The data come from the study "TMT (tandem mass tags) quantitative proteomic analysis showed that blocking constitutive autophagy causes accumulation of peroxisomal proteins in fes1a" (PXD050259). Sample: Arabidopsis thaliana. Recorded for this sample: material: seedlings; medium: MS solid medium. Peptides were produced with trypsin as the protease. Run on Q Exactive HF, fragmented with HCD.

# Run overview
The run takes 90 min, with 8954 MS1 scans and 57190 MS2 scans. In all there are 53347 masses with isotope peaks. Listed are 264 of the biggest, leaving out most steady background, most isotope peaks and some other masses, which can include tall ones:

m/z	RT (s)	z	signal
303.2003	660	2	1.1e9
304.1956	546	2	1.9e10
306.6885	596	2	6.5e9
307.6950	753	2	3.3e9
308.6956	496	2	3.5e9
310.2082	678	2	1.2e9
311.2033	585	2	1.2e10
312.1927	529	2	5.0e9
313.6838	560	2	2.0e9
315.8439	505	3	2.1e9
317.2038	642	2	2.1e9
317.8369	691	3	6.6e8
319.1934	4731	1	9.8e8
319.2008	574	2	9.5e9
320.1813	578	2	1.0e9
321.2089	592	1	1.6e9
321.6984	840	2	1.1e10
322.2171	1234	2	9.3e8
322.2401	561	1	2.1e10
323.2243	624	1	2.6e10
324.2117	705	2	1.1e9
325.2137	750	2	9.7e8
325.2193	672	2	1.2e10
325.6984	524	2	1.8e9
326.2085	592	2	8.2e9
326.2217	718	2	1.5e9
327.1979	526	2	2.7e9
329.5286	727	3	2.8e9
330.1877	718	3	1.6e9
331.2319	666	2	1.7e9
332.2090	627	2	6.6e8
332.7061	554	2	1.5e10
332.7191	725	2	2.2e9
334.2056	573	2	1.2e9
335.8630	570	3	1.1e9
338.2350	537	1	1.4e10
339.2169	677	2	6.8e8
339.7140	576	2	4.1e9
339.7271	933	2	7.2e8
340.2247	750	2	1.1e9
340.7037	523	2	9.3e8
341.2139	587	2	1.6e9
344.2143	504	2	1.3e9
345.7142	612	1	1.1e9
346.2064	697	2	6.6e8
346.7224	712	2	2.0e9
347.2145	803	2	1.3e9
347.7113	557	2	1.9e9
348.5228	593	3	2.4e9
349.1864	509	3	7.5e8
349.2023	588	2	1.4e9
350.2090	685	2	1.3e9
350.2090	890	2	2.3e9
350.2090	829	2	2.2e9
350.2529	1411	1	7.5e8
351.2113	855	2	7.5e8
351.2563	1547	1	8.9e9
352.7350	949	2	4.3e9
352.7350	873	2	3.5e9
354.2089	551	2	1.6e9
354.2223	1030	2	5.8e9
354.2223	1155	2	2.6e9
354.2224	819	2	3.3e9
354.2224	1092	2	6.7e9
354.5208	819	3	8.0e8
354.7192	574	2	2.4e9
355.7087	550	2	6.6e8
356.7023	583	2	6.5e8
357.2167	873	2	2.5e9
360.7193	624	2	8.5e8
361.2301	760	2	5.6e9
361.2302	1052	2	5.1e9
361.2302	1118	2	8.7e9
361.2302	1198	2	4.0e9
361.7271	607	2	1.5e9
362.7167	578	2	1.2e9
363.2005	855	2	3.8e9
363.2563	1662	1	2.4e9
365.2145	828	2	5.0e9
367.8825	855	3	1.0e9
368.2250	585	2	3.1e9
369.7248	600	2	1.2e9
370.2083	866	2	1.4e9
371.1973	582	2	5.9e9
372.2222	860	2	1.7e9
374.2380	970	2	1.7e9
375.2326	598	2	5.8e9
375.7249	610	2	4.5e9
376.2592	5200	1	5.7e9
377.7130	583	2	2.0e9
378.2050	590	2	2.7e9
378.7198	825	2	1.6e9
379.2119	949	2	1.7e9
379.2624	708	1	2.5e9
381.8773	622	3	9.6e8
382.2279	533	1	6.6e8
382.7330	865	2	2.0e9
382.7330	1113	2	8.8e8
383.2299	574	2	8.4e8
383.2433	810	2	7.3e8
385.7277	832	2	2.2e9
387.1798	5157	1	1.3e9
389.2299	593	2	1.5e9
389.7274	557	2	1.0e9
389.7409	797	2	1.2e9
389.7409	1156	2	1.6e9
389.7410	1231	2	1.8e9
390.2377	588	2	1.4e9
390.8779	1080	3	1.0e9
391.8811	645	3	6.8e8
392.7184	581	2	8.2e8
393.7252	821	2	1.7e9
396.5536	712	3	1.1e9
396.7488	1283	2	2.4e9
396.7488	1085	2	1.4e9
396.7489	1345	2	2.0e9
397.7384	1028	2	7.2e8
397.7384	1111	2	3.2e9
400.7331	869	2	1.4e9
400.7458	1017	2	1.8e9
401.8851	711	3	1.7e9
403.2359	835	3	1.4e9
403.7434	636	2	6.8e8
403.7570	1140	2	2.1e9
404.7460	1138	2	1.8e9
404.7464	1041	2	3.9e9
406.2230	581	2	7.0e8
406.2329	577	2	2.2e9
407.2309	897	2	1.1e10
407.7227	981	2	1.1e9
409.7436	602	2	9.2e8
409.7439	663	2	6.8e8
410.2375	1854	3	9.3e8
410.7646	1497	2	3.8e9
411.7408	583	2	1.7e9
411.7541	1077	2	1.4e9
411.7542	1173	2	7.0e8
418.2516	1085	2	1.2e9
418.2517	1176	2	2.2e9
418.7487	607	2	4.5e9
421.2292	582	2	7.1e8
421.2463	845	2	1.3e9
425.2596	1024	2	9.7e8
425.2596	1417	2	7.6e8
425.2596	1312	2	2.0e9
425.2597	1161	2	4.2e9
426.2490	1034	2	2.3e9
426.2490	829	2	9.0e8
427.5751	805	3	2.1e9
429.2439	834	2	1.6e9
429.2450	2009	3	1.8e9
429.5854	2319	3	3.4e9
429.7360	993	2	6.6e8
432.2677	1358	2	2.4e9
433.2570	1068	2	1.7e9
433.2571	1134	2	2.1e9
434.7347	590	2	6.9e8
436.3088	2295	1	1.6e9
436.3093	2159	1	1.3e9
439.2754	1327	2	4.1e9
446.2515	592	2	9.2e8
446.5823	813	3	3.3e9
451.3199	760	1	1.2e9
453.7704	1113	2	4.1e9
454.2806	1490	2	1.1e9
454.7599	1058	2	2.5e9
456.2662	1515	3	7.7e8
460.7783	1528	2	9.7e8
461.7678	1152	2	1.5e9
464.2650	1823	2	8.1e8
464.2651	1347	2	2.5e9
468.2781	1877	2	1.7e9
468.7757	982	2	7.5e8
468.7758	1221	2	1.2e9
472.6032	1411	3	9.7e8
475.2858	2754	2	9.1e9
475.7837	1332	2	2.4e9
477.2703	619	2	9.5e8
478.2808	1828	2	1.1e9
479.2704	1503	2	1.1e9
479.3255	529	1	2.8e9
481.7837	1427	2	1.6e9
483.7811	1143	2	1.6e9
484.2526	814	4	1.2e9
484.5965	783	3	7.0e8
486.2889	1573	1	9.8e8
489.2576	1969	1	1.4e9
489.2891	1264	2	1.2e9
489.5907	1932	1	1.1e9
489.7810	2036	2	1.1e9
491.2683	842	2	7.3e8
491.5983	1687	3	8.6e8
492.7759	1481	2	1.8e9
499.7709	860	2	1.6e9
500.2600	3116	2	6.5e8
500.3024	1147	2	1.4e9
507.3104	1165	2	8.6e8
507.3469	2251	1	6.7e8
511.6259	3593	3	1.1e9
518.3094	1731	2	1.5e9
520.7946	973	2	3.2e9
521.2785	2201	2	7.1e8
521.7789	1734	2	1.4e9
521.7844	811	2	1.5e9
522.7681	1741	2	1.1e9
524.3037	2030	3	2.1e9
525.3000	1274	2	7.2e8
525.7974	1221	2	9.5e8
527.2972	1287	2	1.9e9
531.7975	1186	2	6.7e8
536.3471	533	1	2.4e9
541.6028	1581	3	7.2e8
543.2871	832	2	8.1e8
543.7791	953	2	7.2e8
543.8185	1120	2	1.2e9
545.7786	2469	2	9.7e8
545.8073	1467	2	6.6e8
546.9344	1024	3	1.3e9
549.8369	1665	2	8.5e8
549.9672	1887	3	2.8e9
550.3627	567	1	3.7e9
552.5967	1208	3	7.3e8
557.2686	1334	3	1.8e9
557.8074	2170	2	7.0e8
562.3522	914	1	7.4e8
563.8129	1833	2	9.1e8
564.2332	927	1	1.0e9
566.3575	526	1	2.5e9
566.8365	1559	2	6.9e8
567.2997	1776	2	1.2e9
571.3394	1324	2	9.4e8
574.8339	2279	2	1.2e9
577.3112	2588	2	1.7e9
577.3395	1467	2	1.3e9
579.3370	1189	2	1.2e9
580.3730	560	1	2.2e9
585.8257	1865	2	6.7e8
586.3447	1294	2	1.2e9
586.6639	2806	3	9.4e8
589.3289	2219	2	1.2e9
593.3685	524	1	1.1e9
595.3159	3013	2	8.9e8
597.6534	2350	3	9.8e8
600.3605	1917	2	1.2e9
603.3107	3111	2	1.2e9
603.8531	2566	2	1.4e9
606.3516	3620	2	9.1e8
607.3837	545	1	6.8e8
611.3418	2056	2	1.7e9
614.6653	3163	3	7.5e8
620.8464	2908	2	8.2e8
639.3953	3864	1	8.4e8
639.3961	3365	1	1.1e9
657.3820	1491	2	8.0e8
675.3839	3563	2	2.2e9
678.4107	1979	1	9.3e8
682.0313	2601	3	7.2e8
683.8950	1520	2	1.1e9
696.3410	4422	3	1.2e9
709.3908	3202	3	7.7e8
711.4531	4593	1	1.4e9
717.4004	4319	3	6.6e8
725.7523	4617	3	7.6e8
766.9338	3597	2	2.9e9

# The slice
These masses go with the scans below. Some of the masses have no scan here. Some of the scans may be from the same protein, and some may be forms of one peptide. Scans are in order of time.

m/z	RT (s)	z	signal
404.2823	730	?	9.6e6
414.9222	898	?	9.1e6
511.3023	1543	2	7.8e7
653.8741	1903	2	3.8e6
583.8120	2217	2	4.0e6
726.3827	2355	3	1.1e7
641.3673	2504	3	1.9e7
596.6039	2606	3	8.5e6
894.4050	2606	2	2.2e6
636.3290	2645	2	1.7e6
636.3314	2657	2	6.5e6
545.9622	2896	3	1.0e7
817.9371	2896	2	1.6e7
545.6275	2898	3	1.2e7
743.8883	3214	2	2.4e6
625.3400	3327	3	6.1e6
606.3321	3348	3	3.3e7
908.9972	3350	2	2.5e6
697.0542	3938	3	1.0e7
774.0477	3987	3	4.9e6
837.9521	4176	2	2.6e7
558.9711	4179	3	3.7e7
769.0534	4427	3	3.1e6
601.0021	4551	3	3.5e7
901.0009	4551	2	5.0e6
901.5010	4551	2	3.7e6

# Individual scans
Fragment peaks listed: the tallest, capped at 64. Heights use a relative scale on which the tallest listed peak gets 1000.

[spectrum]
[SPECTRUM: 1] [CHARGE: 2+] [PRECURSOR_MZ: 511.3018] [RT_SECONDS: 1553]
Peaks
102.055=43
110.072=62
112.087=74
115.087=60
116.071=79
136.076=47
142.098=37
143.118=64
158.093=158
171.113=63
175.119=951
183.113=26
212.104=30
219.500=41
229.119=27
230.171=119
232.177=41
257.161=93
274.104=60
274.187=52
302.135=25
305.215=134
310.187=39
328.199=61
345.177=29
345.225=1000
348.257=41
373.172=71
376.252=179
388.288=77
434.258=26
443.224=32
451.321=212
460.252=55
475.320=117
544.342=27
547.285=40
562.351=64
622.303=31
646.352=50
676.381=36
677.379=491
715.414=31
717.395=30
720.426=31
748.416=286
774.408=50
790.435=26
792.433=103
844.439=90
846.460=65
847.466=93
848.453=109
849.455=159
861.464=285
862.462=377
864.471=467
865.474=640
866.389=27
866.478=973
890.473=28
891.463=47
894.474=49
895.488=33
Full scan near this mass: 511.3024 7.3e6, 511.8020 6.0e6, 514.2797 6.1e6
Fragment ions: y1 +R = 175.119; y2 +V = 274.187; y3 +A = 345.225; y4 +D = 460.252; y5 +S = 547.285; y6 +V = 646.352; b1 +[TMTpro]-A = 376.252; b2 +V = 475.320; b3 +S = 562.351; b4 +D = 677.379; b5 +A = 748.416; y1-NH3 = 158.093; y2-NH3 = 257.161; y3-NH3 = 328.199; y4-NH3 = 443.224; b3-H2O = 544.342; a1 = 348.257; a5 = 720.426; internal-AV-CO = 143.118; internal-AV = 171.113; internal-SDA = 274.104; internal-VSD = 302.135; internal-VSDA = 373.172; imm. R-NH3 = 112.087; intact tag = 305.215
Peptide: [TMTpro]-AVSDAVR
Posterior probability: 99%

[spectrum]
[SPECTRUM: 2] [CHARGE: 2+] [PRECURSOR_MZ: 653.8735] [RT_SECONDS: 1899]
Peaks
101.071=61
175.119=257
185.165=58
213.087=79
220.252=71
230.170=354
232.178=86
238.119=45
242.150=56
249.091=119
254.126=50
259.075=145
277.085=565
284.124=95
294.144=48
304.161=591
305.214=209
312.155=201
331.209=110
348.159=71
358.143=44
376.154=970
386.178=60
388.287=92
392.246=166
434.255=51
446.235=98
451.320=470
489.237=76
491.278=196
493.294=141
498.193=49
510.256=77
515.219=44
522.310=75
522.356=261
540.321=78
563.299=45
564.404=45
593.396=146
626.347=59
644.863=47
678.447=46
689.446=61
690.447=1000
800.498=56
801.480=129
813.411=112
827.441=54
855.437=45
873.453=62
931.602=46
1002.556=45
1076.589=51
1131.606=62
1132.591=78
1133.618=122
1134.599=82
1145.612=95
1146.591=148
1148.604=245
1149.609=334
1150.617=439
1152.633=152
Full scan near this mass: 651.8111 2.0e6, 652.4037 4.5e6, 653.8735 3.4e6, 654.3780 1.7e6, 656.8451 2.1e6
Fragment ions: y1 +K[TMTpro] = 451.320; y2 +A = 522.356; y3 +A = 593.396; y4 +P = 690.447; b2 +M[Oxidation]E = 277.085; b3 +V = 376.154; b4 +L = 489.237; y5-NH3 = 801.480; b2-CH4SO = 213.087; b2-H2O = 259.075; b3-CH4SO = 312.155; b3-H2O = 358.143; a2 = 249.091; a3 = 348.159; precursor-H2O 2+ = 644.863; internal-LQ = 242.150; imm. Q = 101.071; intact tag = 305.214
Peptide: M[Oxidation]EVLQPAAK[TMTpro]
Posterior probability: 99%

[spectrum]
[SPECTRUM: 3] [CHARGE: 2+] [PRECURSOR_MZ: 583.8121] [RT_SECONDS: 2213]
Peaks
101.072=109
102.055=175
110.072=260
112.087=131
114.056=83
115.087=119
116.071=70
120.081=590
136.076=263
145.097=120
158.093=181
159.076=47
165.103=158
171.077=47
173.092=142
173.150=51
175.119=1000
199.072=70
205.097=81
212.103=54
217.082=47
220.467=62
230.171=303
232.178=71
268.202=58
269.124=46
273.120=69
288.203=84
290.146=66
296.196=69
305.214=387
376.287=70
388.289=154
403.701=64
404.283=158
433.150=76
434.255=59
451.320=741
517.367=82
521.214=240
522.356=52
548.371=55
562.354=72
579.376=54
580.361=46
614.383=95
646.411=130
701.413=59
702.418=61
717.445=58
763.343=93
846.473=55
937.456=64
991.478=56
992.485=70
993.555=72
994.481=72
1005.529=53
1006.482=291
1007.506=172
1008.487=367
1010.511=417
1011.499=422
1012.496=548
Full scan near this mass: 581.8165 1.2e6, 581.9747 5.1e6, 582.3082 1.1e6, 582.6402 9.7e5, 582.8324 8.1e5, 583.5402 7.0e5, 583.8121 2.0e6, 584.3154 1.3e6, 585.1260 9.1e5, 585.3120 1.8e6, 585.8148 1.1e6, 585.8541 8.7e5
Fragment ions: y1 +R = 175.119; y2 +D = 290.146; y4 +AC[Carbamidomethyl] = 521.214; y6 +LE = 763.343; b1 +[TMTpro]-V = 404.283; b2 +L = 517.367; b3 +E = 646.411; b4 +A = 717.445; y1-NH3 = 158.093; y2-NH3 = 273.120; y3-NH3 = 433.150; a1 = 376.287; imm. E = 102.055; imm. R-NH3 = 112.087; intact tag = 305.214
Peptide: [TMTpro]-VLEAC[Carbamidomethyl]DR
Posterior probability: 99%

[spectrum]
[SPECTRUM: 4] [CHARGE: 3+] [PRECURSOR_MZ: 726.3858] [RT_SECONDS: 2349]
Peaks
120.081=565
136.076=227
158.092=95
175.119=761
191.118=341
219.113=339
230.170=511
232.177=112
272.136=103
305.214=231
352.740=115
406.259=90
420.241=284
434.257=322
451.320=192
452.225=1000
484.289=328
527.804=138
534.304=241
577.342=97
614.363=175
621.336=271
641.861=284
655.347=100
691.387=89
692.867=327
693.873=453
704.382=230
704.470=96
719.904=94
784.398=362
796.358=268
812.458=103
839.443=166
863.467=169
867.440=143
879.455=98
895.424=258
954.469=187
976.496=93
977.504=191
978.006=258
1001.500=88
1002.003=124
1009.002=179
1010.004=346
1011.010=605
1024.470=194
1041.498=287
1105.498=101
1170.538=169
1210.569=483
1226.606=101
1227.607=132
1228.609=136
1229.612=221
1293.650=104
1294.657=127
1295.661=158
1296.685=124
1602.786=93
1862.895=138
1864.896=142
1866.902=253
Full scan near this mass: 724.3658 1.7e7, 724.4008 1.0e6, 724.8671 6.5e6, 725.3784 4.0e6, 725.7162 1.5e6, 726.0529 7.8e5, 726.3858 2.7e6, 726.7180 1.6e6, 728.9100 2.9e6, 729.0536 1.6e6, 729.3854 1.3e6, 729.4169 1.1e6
Fragment ions: y1 +R = 175.119; y3 +YN = 452.225; y7 = 796.358; y8 +V = 895.424; y9 +E = 1024.470; y11 +SV = 1210.569; y13 2+ +K[TMTpro]D = 879.455; b1 +[TMTpro]-D = 420.241; b3 2+ +K[TMTpro]D = 484.289; b4 2+ +S = 527.804; b5 2+ +V = 577.342; b6 2+ +E = 641.861; b8 2+ +VG = 719.904; b11 2+ +TAD = 863.467; y1-NH3 = 158.092; y2-NH3 = 272.136; imm. Y = 136.076; intact tag = 305.214
Peptide: [TMTpro]-DK[TMTpro]DSVEVGTADYNR
Posterior probability: 99%

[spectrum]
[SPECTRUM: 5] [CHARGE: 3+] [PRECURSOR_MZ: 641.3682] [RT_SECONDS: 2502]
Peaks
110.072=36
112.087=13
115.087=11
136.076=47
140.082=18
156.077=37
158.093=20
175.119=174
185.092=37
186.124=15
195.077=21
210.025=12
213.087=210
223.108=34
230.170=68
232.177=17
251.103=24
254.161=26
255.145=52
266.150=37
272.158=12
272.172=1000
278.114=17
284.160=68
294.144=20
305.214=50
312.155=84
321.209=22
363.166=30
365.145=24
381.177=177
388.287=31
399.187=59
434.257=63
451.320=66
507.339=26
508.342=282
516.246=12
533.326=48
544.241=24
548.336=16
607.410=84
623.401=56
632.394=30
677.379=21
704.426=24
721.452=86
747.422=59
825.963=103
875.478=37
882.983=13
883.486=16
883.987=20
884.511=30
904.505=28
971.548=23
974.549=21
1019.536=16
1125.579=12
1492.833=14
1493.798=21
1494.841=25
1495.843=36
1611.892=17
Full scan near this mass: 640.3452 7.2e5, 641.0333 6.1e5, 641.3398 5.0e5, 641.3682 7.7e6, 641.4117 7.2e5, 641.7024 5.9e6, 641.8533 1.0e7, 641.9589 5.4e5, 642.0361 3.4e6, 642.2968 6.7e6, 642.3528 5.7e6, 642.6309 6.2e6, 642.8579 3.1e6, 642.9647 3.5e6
Fragment ions: y1 +R = 175.119; y2 +P = 272.172; b1 +[TMTpro]-E = 434.257; b2 +V = 533.326; b3 +V = 632.394; b4 +D = 747.422; b5 +Q = 875.478; b6 +V = 974.549; b9 2+ +EK[TMTpro]D = 825.963; y1-NH3 = 158.093; y2-H2O = 254.161; y2-NH3 = 255.145; internal-DP-CO = 185.092; internal-DP = 213.087; internal-K[TMTpro]D = 548.336; internal-EK[TMTpro]D = 677.379; imm. R-NH3 = 112.087; intact tag = 305.214
Peptide: [TMTpro]-EVVDQVEK[TMTpro]DPR
Posterior probability: 99%

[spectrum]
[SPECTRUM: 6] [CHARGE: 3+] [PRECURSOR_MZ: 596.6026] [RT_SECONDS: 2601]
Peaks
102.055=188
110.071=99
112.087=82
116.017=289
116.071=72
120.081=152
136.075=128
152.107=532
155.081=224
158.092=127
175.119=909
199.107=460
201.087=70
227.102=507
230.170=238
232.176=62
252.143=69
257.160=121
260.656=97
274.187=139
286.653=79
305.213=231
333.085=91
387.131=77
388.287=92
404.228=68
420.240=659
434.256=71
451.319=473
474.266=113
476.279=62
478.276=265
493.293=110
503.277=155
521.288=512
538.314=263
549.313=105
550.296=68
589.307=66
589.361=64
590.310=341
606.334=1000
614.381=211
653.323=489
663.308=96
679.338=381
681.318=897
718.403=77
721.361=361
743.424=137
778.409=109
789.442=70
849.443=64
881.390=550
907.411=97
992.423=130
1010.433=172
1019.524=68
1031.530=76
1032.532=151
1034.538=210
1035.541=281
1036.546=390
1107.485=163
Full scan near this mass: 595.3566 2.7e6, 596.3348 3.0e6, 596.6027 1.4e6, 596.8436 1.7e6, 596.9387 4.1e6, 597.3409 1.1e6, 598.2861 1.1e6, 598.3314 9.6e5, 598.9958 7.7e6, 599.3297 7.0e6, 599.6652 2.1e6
Fragment ions: y1 +R = 175.119; y2 +V = 274.187; y4 +GF = 478.276; y5 +A = 549.313; y6 +G = 606.334; y7 +D = 721.361; y8 +C[Carbamidomethyl] = 881.390; y9 +E = 1010.433; y10 +P = 1107.485; b1 +[TMTpro]-D = 420.240; b2 +T = 521.288; b3 +C[Carbamidomethyl] = 681.318; b5 +PE = 907.411; y1-NH3 = 158.092; y2-NH3 = 257.160; y3-NH3 = 404.228; y6-NH3 = 589.307; y9-H2O = 992.423; b2-H2O = 503.277; b3-H2O = 663.308; a2 = 493.293; a3 = 653.323; internal-PE-CO = 199.107; internal-PE = 227.102; internal-C[Carbamidomethyl]DG = 333.085; internal-C[Carbamidomethyl]PE = 387.131; imm. E = 102.055; imm. R-NH3 = 112.087; imm. F = 120.081; intact tag = 305.213
Peptide: [TMTpro]-DTC[Carbamidomethyl]PEC[Carbamidomethyl]DGAGFVR
Posterior probability: 99%

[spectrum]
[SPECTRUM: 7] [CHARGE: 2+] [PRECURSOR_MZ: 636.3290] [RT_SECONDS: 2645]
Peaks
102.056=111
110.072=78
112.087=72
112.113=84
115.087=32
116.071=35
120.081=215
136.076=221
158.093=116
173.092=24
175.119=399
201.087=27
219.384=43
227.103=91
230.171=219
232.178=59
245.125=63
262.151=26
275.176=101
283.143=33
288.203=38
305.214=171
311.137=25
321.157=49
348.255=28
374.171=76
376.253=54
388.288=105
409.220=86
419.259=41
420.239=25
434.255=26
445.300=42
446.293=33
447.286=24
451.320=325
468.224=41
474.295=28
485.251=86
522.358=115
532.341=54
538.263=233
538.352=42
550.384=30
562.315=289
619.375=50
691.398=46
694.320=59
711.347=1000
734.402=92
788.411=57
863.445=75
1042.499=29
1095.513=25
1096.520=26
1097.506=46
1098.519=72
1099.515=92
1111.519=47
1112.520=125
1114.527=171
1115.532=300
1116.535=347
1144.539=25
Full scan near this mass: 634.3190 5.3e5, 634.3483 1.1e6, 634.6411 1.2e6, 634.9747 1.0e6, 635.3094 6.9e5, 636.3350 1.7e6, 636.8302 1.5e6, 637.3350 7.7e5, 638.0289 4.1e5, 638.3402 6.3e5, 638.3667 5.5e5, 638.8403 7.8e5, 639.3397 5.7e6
Fragment ions: y1 +R = 175.119; y2 +S = 262.151; y3 +F = 409.220; y4 +E = 538.263; b2 +[TMTpro]-GG = 419.259; b3 +I = 532.341; b4 +S = 619.375; b5 +D = 734.402; b6 +E = 863.445; y1-NH3 = 158.093; y2-NH3 = 245.125; imm. E = 102.056; imm. R-NH3 = 112.087; imm. F = 120.081; intact tag = 305.214
Peptide: [TMTpro]-GGISDEFSR
Posterior probability: 99%

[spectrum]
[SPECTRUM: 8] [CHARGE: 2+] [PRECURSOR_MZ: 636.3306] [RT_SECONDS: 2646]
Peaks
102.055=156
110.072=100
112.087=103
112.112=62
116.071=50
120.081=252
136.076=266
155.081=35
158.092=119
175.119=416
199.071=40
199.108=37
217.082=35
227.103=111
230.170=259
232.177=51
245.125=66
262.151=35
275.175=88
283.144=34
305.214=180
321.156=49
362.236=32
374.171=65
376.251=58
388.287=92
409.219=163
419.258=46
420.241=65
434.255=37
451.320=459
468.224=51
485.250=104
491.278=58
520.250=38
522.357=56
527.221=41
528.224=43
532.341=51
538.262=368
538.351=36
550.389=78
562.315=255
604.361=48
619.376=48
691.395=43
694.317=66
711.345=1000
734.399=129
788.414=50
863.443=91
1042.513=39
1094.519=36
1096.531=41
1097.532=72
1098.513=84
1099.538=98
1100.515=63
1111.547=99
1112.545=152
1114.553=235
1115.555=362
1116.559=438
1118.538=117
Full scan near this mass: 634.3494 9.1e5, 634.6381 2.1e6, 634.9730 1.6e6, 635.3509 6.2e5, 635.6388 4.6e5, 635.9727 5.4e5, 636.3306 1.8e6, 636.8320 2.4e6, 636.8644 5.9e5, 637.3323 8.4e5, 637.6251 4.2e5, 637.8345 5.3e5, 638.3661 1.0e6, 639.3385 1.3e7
The same precursor as scan 7 and at about the same time. Recurring here: that scan's b3, b4, b5, b6, y1, y2, y3 and y4.
Fragment ions: y1 +R = 175.119; y2 +S = 262.151; y3 +F = 409.219; y4 +E = 538.262; b1 +[TMTpro]-G = 362.236; b2 +G = 419.258; b3 +I = 532.341; b4 +S = 619.376; b5 +D = 734.399; b6 +E = 863.443; y1-NH3 = 158.092; y2-NH3 = 245.125; y4-H2O = 520.250; imm. E = 102.055; imm. R-NH3 = 112.087; imm. F = 120.081; intact tag = 305.214
Peptide: [TMTpro]-GGISDEFSR
Posterior probability: 99%

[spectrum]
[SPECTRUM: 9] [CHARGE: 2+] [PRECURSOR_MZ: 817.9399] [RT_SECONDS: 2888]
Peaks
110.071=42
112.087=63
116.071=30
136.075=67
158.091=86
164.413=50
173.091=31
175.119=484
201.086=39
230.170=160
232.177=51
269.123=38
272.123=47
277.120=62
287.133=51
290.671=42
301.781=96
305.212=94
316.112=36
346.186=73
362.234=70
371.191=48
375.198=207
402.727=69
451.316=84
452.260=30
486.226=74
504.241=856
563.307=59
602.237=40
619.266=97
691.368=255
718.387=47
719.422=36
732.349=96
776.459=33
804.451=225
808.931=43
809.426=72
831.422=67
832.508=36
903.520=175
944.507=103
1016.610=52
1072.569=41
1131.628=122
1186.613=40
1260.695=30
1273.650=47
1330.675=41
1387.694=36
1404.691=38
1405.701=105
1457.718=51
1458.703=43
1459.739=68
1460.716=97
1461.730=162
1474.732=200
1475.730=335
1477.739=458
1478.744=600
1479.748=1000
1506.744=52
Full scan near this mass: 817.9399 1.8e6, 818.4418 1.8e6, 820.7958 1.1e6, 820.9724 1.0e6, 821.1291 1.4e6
Fragment ions: y1 +R = 175.119; y3 +AE = 375.198; y4 +E = 504.241; y5 +D = 619.266; y6 +L = 732.349; y7 +V = 831.422; y8 +L = 944.507; y9 +Q = 1072.569; y10 +N = 1186.613; y11 +S = 1273.650; b1 +[TMTpro]-G = 362.234; b3 +SN = 563.307; b4 +Q = 691.368; b5 +L = 804.451; b6 +V = 903.520; b7 +L = 1016.610; b8 +D = 1131.628; b9 +E = 1260.695; y1-NH3 = 158.091; y2-NH3 = 287.133; y4-H2O = 486.226; y5-NH3 = 602.237; a5 = 776.459; precursor-H2O 2+ = 808.931; precursor-NH3 2+ = 809.426; internal-EA-CO = 173.091; internal-EA = 201.086; internal-DEA = 316.112; imm. R-NH3 = 112.087; intact tag = 305.212
Peptide: [TMTpro]-GSNQLVLDEAER
Posterior probability: 99%

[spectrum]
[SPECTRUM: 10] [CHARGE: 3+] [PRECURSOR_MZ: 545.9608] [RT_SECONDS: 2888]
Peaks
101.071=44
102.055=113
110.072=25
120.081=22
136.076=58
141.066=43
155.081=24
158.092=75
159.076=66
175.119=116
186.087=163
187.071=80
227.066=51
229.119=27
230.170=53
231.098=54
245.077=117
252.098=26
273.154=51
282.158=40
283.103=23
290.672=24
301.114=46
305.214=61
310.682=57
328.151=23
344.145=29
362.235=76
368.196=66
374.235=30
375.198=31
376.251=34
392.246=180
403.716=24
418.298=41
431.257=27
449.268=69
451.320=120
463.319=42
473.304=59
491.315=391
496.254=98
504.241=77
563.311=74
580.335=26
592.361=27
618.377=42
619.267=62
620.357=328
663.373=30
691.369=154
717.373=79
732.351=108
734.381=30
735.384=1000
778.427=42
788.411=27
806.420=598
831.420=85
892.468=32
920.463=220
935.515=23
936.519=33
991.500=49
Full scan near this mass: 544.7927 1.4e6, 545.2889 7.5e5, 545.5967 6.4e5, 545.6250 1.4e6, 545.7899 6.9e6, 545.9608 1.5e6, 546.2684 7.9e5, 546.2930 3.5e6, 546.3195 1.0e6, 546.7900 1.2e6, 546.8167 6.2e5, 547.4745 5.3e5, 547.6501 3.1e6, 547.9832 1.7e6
Fragment ions: y1 +R = 175.119; y3 +AE = 375.198; y4 +E = 504.241; y5 +D = 619.267; y6 +L = 732.351; y7 +V = 831.420; b1 +[TMTpro]-G = 362.235; b2 +S = 449.268; b3 +N = 563.311; b4 +Q = 691.369; y1-NH3 = 158.092; b2-H2O = 431.257; a4 = 663.373; imm. Q = 101.071; imm. E = 102.055; intact tag = 305.214
Peptide: [TMTpro]-GSNQLVLDEAER via the M+1 peak
Posterior probability: 99%

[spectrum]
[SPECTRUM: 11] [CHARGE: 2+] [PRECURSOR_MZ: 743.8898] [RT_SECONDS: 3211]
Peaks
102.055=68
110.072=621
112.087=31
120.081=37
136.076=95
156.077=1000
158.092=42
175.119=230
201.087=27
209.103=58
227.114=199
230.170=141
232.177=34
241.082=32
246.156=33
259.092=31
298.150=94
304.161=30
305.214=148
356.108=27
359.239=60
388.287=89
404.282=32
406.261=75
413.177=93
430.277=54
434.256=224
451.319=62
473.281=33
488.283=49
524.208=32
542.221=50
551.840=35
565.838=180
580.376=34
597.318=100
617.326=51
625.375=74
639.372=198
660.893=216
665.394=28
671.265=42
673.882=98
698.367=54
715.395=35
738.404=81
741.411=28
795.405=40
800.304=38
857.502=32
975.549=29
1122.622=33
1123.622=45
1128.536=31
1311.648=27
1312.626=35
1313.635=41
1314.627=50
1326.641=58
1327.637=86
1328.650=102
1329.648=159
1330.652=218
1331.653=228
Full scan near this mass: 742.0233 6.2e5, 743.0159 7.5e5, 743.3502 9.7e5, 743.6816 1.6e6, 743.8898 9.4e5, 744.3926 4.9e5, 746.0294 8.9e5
Fragment ions: y1 +R = 175.119; y3 +AL = 359.239; y4 +E = 488.283; y5 +E = 617.326; b1 +[TMTpro]-T = 406.261; b4 +TSF = 741.411; b7 +EEE = 1128.536; y1-NH3 = 158.092; imm. E = 102.055; imm. R-NH3 = 112.087; imm. F = 120.081; intact tag = 305.214
Peptide: [TMTpro]-TTSFEEEALR
Posterior probability: 90%

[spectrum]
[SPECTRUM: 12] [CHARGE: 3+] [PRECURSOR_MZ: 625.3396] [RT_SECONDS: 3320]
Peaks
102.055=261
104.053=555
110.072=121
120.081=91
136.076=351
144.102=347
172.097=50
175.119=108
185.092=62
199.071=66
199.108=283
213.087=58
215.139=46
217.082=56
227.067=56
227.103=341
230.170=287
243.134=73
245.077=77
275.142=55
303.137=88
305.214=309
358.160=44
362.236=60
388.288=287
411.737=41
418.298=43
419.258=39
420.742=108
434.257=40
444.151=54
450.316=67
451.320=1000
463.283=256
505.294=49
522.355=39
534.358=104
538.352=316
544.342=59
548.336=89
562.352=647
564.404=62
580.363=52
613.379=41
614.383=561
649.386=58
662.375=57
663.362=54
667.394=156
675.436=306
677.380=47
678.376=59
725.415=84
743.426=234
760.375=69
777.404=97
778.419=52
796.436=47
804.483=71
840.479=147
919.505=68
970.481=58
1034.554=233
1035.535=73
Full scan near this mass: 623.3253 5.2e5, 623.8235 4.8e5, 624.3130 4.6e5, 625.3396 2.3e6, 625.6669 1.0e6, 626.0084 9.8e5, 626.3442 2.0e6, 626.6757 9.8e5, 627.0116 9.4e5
Fragment ions: y1 +K[TMTpro] = 451.320; y2 +Y = 614.383; y3 +E = 743.426; y4 +P = 840.479; y4 2+ = 420.742; b1 +[TMTpro]-G = 362.236; b2 +T = 463.283; b3 +V = 562.352; b4 +L = 675.436; b5 +E = 804.483; b6 +D = 919.505; y3-H2O = 725.415; y4-H2O 2+ = 411.737; b3-H2O = 544.342; a3 = 534.358; internal-DP-CO = 185.092; internal-PE-CO = 199.108; internal-DP = 213.087; internal-LE-CO = 215.139; internal-ED-CO = 217.082; internal-ED-H2O = 227.067; internal-PE = 227.103; internal-LE = 243.134; internal-ED = 245.077; internal-LED = 358.160; imm. E = 102.055; imm. Y = 136.076; intact tag = 305.214
Peptide: [TMTpro]-GTVLEDDPEYK[TMTpro]
Posterior probability: 99%

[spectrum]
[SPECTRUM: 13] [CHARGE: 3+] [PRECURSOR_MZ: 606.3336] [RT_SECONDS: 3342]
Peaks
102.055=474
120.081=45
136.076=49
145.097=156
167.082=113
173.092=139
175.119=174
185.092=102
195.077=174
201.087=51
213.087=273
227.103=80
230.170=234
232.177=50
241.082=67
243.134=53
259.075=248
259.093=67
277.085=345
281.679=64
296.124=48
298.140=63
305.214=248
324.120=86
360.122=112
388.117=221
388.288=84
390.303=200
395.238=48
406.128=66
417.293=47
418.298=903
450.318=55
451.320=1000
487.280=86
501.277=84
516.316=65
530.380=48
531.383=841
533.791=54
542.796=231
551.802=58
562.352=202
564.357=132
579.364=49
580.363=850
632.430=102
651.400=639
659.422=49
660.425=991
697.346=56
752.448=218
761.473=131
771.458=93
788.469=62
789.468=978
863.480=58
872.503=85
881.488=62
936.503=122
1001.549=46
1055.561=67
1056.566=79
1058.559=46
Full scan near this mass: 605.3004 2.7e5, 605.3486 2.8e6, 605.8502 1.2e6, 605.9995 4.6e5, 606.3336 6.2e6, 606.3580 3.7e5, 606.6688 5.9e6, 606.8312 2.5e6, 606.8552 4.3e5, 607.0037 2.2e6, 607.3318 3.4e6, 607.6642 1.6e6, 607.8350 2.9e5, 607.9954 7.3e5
Fragment ions: y1 +K[TMTpro] = 451.320; y2 +E = 580.363; y3 +A = 651.400; y4 +T = 752.448; y5 +E = 881.488; b1 +[TMTpro]-I = 418.298; b2 +L = 531.383; b3 +E = 660.425; b4 +E = 789.468; b5 +M[Oxidation] = 936.503; y2-H2O = 562.352; y2-H2O 2+ = 281.679; y5-H2O = 863.480; b4-H2O = 771.458; b5-CH4SO = 872.503; b6-CH4SO = 1001.549; a1 = 390.303; a3 = 632.430; a4 = 761.473; internal-TA-CO = 145.097; internal-TA = 173.092; internal-AE = 201.087; internal-EE-H2O = 241.082; internal-LE = 243.134; internal-EM[Oxidation]-H2O = 259.075; internal-EE = 259.093; internal-EM[Oxidation] = 277.085; internal-EEM[Oxidation]-H2O = 388.117; internal-EEM[Oxidation] = 406.128; imm. E = 102.055; intact tag = 305.214
Peptide: [TMTpro]-ILEEM[Oxidation]ETAEK[TMTpro]
Posterior probability: 99%

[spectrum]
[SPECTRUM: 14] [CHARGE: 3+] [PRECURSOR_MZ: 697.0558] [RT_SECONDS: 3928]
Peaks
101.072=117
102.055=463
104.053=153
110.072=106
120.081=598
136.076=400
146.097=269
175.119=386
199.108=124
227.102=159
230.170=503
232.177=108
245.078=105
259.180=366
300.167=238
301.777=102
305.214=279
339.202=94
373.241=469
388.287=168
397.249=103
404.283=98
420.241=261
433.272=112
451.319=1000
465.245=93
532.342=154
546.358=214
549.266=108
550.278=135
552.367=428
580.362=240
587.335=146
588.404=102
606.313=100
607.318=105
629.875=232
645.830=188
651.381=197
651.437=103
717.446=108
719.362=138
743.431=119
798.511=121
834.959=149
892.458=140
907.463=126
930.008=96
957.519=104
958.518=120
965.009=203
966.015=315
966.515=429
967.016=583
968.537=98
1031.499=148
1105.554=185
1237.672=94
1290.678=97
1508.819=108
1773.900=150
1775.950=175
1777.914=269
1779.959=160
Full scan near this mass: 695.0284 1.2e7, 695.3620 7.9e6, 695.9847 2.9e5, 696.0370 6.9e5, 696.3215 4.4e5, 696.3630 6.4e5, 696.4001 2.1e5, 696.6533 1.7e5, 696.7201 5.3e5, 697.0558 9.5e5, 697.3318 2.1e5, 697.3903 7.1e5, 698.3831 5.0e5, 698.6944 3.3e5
Fragment ions: y1 +K[TMTpro] = 451.319; y2 +T = 552.367; y3 +V = 651.437; y4 +F = 798.511; y11 2+ = 834.959; b1 +[TMTpro]-D = 420.241; b8 2+ = 645.830; b9 2+ +F = 719.362; b6-NH3 = 1031.499; imm. E = 102.055; imm. F = 120.081; intact tag = 305.214
Peptide: [TMTpro]-DVERDEIEFVTK[TMTpro] via the M+1 peak
Posterior probability: 75%

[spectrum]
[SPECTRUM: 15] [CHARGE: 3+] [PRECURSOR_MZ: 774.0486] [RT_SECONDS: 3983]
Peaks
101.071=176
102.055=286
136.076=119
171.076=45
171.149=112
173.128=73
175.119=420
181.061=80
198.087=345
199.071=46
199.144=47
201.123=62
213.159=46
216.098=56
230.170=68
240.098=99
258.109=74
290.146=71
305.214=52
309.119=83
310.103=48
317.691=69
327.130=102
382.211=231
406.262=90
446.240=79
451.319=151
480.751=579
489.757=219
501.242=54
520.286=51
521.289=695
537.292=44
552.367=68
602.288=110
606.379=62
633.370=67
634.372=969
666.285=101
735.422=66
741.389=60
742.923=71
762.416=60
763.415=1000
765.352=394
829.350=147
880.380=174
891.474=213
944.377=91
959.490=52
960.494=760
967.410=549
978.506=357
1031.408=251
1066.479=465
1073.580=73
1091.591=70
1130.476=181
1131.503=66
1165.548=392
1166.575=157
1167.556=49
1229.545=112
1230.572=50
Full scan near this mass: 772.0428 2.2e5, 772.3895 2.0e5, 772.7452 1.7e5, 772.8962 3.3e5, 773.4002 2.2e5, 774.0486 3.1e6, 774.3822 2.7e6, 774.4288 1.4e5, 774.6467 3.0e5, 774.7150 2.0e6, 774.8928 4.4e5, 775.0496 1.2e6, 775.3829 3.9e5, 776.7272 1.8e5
Fragment ions: y1 +R = 175.119; y2 +D = 290.146; y5 +TQM[Oxidation] = 666.285; y6 +Y = 829.350; y7 +D = 944.377; y8 +S = 1031.408; y9 +V = 1130.476; y10 +V = 1229.545; b1 +[TMTpro]-T = 406.262; b2 +D = 521.289; b3 +I = 634.372; b4 +E = 763.415; b5 +Q = 891.474; b6 +S = 978.506; b7 +I = 1091.591; y4-CH4SO = 501.242; y5-CH4SO = 602.288; y6-CH4SO = 765.352; y7-CH4SO = 880.380; y8-CH4SO = 967.410; y9-CH4SO = 1066.479; y10-CH4SO = 1165.548; b6-H2O = 960.494; b7-H2O = 1073.580; a3 = 606.379; a4 = 735.422; internal-VV-CO = 171.149; internal-SI-CO = 173.128; internal-QS-H2O = 198.087; internal-VV = 199.144; internal-SI = 201.123; internal-IV = 213.159; internal-QS = 216.098; internal-EQ-H2O = 240.098; internal-EQ = 258.109; imm. Q = 101.071; imm. E = 102.055; imm. Y = 136.076; intact tag = 305.214
Peptide: [TMTpro]-TDIEQSIVVSDYTQM[Oxidation]DR
Posterior probability: 99%

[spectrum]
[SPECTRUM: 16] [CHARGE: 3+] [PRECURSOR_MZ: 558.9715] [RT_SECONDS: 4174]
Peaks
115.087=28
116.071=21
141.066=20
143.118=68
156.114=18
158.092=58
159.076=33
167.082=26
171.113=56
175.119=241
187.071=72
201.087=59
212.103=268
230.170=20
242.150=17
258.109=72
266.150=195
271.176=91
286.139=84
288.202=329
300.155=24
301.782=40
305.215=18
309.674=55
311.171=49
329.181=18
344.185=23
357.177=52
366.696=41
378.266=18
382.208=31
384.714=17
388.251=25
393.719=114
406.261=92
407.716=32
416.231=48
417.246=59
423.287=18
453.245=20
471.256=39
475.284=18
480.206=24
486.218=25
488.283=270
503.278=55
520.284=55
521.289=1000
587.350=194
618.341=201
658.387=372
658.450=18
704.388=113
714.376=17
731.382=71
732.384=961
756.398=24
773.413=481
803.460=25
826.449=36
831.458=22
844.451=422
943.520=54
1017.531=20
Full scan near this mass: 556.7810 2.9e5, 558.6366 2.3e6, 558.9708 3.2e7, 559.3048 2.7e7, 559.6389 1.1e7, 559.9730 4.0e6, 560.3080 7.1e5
Fragment ions: y1 +R = 175.119; y2 +L = 288.202; y3 +E = 417.246; y4 +A = 488.283; y5 +V = 587.350; y6 +A = 658.387; y7 +D = 773.413; y8 +A = 844.451; y9 +V = 943.520; b1 +[TMTpro]-T = 406.261; b2 +D = 521.289; b3 +P = 618.341; b4 +N = 732.384; b5 +V = 831.458; y1-NH3 = 158.092; y2-NH3 = 271.176; y4-NH3 = 471.256; y10-H2O 2+ = 520.284; b2-H2O = 503.278; b4-H2O = 714.376; a1 = 378.266; a4 = 704.388; a5 = 803.460; internal-VA-CO = 143.118; internal-AD-CO = 159.076; internal-VA = 171.113; internal-AD = 187.071; internal-AE = 201.087; internal-PN = 212.103; internal-AVA = 242.150; internal-ADA = 258.109; internal-VAD = 286.139; internal-VAE = 300.155; internal-PNV = 311.171; internal-VADA = 357.177; internal-PNVA = 382.208; intact tag = 305.215
Peptide: [TMTpro]-TDPNVADAVAELR
Posterior probability: 99%

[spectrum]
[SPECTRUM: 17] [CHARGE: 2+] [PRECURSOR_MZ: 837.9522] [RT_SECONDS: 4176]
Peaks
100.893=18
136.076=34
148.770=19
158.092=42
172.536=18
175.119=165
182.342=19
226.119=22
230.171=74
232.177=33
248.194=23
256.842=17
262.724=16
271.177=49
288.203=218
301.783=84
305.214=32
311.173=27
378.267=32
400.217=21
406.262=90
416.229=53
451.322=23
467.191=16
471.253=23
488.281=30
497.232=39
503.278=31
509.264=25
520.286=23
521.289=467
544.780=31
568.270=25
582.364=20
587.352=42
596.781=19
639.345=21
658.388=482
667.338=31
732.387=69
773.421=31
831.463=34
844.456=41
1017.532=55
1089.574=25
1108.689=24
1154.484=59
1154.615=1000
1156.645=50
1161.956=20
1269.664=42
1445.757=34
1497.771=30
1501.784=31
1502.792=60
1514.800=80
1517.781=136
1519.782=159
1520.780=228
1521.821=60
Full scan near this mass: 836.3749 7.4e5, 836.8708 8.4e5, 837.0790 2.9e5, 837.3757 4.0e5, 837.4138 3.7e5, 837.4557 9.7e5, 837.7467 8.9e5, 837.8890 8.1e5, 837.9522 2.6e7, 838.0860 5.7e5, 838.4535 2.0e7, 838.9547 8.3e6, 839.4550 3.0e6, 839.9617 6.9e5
Same neutral mass as scan 16, at another charge and at about the same time. The peaks in common include that scan's b5, y1, y2, y4, y5, y6, y7 and y8.
Fragment ions: y1 +R = 175.119; y2 +L = 288.203; y4 +AE = 488.281; y5 +V = 587.352; y6 +A = 658.388; y7 +D = 773.421; y8 +A = 844.456; y11 +PNV = 1154.615; y12 +D = 1269.664; b1 +[TMTpro]-T = 406.262; b2 +D = 521.289; b4 +PN = 732.387; b5 +V = 831.463; b7 +AD = 1017.532; y1-NH3 = 158.092; y2-NH3 = 271.177; y3-NH3 = 400.217; y4-NH3 = 471.253; y10-H2O 2+ = 520.286; b2-H2O = 503.278; a1 = 378.267; internal-PNV = 311.173; internal-PNVAD = 497.232; internal-PNVADA = 568.270; intact tag = 305.214
Peptide: [TMTpro]-TDPNVADAVAELR
Posterior probability: 99%

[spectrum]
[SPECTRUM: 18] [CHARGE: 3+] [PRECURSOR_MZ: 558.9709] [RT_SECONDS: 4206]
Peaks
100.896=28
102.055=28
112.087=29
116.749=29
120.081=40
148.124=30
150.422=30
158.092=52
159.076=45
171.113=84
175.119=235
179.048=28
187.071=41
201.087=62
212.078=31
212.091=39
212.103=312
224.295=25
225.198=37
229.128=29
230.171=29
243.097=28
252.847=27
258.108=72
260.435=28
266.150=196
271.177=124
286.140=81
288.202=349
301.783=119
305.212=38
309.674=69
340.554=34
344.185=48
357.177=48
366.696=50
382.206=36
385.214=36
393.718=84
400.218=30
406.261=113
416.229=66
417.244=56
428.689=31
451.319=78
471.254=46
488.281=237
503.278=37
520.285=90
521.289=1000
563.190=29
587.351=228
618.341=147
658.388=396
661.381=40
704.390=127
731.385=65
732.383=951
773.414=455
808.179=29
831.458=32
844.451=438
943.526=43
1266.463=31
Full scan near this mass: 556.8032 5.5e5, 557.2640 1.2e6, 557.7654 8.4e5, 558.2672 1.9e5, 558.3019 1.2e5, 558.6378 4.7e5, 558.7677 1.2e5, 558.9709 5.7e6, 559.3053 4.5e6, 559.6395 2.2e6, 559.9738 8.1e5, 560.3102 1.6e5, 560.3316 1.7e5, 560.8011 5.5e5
Same neutral mass as scan 17, in a different charge state and at about the same time. Recurring here: scan 17's b5, y1, y2, y4, y5, y6, y7 and y8.
Fragment ions: y1 +R = 175.119; y2 +L = 288.202; y3 +E = 417.244; y4 +A = 488.281; y5 +V = 587.351; y6 +A = 658.388; y7 +D = 773.414; y8 +A = 844.451; y9 +V = 943.526; b1 +[TMTpro]-T = 406.261; b2 +D = 521.289; b3 +P = 618.341; b4 +N = 732.383; b5 +V = 831.458; y1-NH3 = 158.092; y2-NH3 = 271.177; y3-NH3 = 400.218; y4-NH3 = 471.254; y10-H2O 2+ = 520.285; b2-H2O = 503.278; a4 = 704.390; internal-AD-CO = 159.076; internal-VA = 171.113; internal-AD = 187.071; internal-AE = 201.087; internal-PN = 212.103; internal-ADA = 258.108; internal-VAD = 286.140; internal-VADA = 357.177; internal-PNVA = 382.206; imm. E = 102.055; imm. R-NH3 = 112.087; intact tag = 305.212
Peptide: [TMTpro]-TDPNVADAVAELR
Posterior probability: 99%

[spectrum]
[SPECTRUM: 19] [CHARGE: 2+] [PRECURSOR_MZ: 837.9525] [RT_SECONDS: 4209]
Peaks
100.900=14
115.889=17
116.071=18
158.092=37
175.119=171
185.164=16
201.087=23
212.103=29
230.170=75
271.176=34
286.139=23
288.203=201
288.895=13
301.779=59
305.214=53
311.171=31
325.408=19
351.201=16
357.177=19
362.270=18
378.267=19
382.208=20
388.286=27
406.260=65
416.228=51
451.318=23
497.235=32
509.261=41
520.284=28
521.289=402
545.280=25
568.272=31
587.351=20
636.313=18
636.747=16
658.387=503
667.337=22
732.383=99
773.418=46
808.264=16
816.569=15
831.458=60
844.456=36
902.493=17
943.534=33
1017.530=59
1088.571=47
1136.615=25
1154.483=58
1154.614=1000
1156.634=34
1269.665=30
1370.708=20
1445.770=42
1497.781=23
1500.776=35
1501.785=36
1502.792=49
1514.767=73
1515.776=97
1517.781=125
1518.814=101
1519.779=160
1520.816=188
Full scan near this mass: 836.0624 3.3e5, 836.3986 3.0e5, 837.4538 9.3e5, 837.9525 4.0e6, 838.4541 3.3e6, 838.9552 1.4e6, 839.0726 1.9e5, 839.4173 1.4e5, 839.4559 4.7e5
Same neutral mass as scan 18, at another charge and at about the same time. Recurring here: scan 18's b5, y1, y2, y5, y6, y7, y8 and y9.
Fragment ions: y1 +R = 175.119; y2 +L = 288.203; y5 +VAE = 587.351; y6 +A = 658.387; y7 +D = 773.418; y8 +A = 844.456; y9 +V = 943.534; y11 +PN = 1154.614; y12 +D = 1269.665; b1 +[TMTpro]-T = 406.260; b2 +D = 521.289; b4 +PN = 732.383; b5 +V = 831.458; b6 +A = 902.493; b7 +D = 1017.530; b8 +A = 1088.571; b12 = 1500.776; y1-NH3 = 158.092; y2-NH3 = 271.176; y10-H2O 2+ = 520.284; y11-H2O = 1136.615; a1 = 378.267; internal-AE = 201.087; internal-PN = 212.103; internal-VAD = 286.139; internal-PNV = 311.171; internal-VADA = 357.177; internal-PNVA = 382.208; internal-PNVAD = 497.235; internal-PNVADA = 568.272; intact tag = 305.214; b12 iso1 = 1501.785; b12 iso2 = 1502.792
Peptide: [TMTpro]-TDPNVADAVAELR
Posterior probability: 99%

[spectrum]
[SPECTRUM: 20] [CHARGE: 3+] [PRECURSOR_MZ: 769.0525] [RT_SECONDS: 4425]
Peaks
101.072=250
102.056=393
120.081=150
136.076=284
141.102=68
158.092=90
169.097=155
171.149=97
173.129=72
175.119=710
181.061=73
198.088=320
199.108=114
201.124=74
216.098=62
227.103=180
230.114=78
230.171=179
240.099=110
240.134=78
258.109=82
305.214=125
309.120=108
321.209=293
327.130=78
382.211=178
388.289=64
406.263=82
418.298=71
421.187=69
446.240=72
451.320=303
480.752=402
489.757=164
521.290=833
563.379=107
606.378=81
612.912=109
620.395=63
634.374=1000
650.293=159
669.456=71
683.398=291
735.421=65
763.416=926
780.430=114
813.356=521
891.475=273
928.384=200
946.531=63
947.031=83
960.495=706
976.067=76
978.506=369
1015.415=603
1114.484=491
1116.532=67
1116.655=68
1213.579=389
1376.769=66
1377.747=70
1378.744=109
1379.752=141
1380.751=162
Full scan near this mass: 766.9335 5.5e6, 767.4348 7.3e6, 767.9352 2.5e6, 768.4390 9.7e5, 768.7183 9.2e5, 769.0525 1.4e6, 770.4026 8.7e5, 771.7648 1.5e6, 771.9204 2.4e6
Fragment ions: y1 +R = 175.119; y3 +MD = 421.187; y5 +TQ = 650.293; y6 +Y = 813.356; y7 +D = 928.384; y8 +S = 1015.415; y9 +V = 1114.484; b1 +[TMTpro]-T = 406.263; b2 +D = 521.290; b3 +I = 634.374; b4 +E = 763.416; b5 +Q = 891.475; b6 +S = 978.506; b10 = 1376.769; y1-NH3 = 158.092; b6-H2O = 960.495; a3 = 606.378; a4 = 735.421; internal-SI-CO = 173.129; internal-QS-H2O = 198.088; internal-SI = 201.124; internal-QS = 216.098; internal-TQ = 230.114; internal-EQ-H2O = 240.099; internal-EQ = 258.109; imm. Q = 101.072; imm. E = 102.056; imm. Y = 136.076; intact tag = 305.214
Peptide: [TMTpro]-TDIEQSIVVSDYTQMDR via the M+1 peak
Posterior probability: 99%

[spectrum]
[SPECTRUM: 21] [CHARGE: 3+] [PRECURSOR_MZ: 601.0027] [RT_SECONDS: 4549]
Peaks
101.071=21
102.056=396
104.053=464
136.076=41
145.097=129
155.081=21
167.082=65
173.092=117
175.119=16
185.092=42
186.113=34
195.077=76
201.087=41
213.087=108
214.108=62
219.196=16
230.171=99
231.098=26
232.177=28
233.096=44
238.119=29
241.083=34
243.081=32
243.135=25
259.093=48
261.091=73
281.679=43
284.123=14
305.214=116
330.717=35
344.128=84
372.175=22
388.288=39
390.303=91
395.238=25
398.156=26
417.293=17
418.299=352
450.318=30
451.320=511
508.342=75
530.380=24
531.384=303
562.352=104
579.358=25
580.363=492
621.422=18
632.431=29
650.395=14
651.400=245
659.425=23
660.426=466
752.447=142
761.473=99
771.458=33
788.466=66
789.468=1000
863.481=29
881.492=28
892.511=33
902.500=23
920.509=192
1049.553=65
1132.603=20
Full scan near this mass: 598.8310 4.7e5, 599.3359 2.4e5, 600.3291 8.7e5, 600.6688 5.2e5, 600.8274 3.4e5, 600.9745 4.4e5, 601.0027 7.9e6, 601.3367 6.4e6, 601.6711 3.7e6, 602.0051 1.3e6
Relative to scan 13, this peptide measures about 15.99 Da lighter. Recurring here: that scan's b2, b3, b4, y1, y2, y3, y4 and y5. Shifted by that mass: scan 13's b5 to 920.509.
Fragment ions: y1 +K[TMTpro] = 451.320; y2 +E = 580.363; y3 +A = 651.400; y4 +T = 752.447; y5 +E = 881.492; b1 +[TMTpro]-I = 418.299; b2 +L = 531.384; b3 +E = 660.426; b4 +E = 789.468; b5 +M = 920.509; b6 +E = 1049.553; y2-H2O = 562.352; y2-H2O 2+ = 281.679; y5-H2O = 863.481; b4-H2O = 771.458; b5-H2O = 902.500; a1 = 390.303; a3 = 632.431; a4 = 761.473; a5 = 892.511; internal-TA-CO = 145.097; internal-TA-H2O = 155.081; internal-TA = 173.092; internal-AE = 201.087; internal-ET-H2O = 213.087; internal-ET = 231.098; internal-EM-CO = 233.096; internal-EE-H2O = 241.083; internal-EM-H2O = 243.081; internal-LE = 243.135; internal-EE = 259.093; internal-EM = 261.091; internal-LEE = 372.175; imm. E = 102.056; imm. M = 104.053; intact tag = 305.214
Peptide: [TMTpro]-ILEEMETAEK[TMTpro]
Posterior probability: 99%

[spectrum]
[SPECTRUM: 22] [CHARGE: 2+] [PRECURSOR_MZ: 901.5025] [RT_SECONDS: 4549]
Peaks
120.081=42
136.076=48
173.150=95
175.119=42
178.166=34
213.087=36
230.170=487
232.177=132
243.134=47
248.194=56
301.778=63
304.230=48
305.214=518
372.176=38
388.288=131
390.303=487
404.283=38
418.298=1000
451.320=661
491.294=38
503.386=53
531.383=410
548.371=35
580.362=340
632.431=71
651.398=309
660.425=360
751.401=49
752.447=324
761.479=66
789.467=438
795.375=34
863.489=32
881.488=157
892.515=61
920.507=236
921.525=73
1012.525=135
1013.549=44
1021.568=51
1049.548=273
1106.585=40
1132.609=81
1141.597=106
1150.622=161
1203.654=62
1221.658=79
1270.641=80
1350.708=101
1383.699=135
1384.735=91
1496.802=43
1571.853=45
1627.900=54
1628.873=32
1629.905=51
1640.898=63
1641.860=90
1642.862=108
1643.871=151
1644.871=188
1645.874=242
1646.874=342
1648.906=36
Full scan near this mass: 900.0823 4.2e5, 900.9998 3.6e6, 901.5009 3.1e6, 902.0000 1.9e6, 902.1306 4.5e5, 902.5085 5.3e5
Fragment ions: y1 +K[TMTpro] = 451.320; y2 +E = 580.362; y3 +A = 651.398; y4 +T = 752.447; y5 +E = 881.488; y6 +M = 1012.525; y9 +LEE = 1383.699; b1 +[TMTpro]-I = 418.298; b2 +L = 531.383; b3 +E = 660.425; b4 +E = 789.467; b5 +M = 920.507; b6 +E = 1049.548; a1 = 390.303; a2 = 503.386; a3 = 632.431; a5 = 892.515; internal-LE = 243.134; internal-LEE = 372.176; intact tag = 305.214
Peptide: [TMTpro]-ILEEMETAEK[TMTpro] via the M+1 peak
Posterior probability: 99%

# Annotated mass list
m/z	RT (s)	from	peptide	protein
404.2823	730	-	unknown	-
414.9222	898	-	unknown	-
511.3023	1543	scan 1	[TMTpro]-AVSDAVR	CCT4
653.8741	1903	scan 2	M[Oxidation]EVLQPAAK[TMTpro]	CCT4
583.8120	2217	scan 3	[TMTpro]-VLEAC[Carbamidomethyl]DR	PRP31
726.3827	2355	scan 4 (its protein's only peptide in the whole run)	[TMTpro]-DK[TMTpro]DSVEVGTADYNR	BGLU22 (rests on one peptide)
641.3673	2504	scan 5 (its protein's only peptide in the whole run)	[TMTpro]-EVVDQVEK[TMTpro]DPR	SPS3 (rests on one peptide)
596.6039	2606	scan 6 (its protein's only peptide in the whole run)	[TMTpro]-DTC[Carbamidomethyl]PEC[Carbamidomethyl]DGAGFVR	Transmembrane protein (A0A654FXJ4) (rests on one peptide)
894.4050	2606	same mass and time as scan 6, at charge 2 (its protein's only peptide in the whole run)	[TMTpro]-DTC[Carbamidomethyl]PEC[Carbamidomethyl]DGAGFVR	Transmembrane protein (A0A654FXJ4) (rests on one peptide)
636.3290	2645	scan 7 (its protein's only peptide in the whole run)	[TMTpro]-GGISDEFSR	Putative receptor-like protein kinase (Q9ZQC2) (rests on one peptide)
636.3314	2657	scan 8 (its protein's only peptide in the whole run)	[TMTpro]-GGISDEFSR	Putative receptor-like protein kinase (Q9ZQC2) (rests on one peptide)
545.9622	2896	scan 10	[TMTpro]-GSNQLVLDEAER via the M+1 peak	CCT4
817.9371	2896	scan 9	[TMTpro]-GSNQLVLDEAER	CCT4
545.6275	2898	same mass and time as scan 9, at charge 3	[TMTpro]-GSNQLVLDEAER	CCT4
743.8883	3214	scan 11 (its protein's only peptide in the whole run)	[TMTpro]-TTSFEEEALR	CSU1 (rests on one peptide)
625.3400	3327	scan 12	[TMTpro]-GTVLEDDPEYK[TMTpro]	PRP31
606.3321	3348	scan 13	[TMTpro]-ILEEM[Oxidation]ETAEK[TMTpro]	PSB27-1
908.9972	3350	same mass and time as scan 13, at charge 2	[TMTpro]-ILEEM[Oxidation]ETAEK[TMTpro]	PSB27-1
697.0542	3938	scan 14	[TMTpro]-DVERDEIEFVTK[TMTpro] via the M+1 peak (uncertain)	CCT4, if the peptide is right
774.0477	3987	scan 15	[TMTpro]-TDIEQSIVVSDYTQM[Oxidation]DR	CCT4
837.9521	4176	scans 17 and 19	[TMTpro]-TDPNVADAVAELR	PSB27-1
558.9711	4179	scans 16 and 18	[TMTpro]-TDPNVADAVAELR	PSB27-1
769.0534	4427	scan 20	[TMTpro]-TDIEQSIVVSDYTQMDR via the M+1 peak	CCT4
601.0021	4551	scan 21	[TMTpro]-ILEEMETAEK[TMTpro]	PSB27-1
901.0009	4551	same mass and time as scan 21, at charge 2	[TMTpro]-ILEEMETAEK[TMTpro]	PSB27-1
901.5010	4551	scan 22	[TMTpro]-ILEEMETAEK[TMTpro] via the M+1 peak	PSB27-1

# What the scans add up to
- Scans 1, 2, 9, 10, 15 and 20: 4 peptides of T-complex protein 1 subunit delta (CCT4, Q9LV21). These scans cover residues 39-45, 77-85, 256-272 and 389-400 of its 536 residues. Scan 14 may belong here too.
- Scans 3 and 12: 2 peptides of U4/U6 small nuclear ribonucleoprotein Prp31 homolog (PRP31, Q8RXN6). These scans cover residues 84-94 and 188-194 of its 485 residues.
- Scans 13, 16, 17, 18, 19, 21 and 22: 2 peptides of Photosystem II repair protein PSB27-H1, chloroplastic (PSB27-1, Q9LR64). These scans cover residues 94-106 and 159-168 of its 174 residues.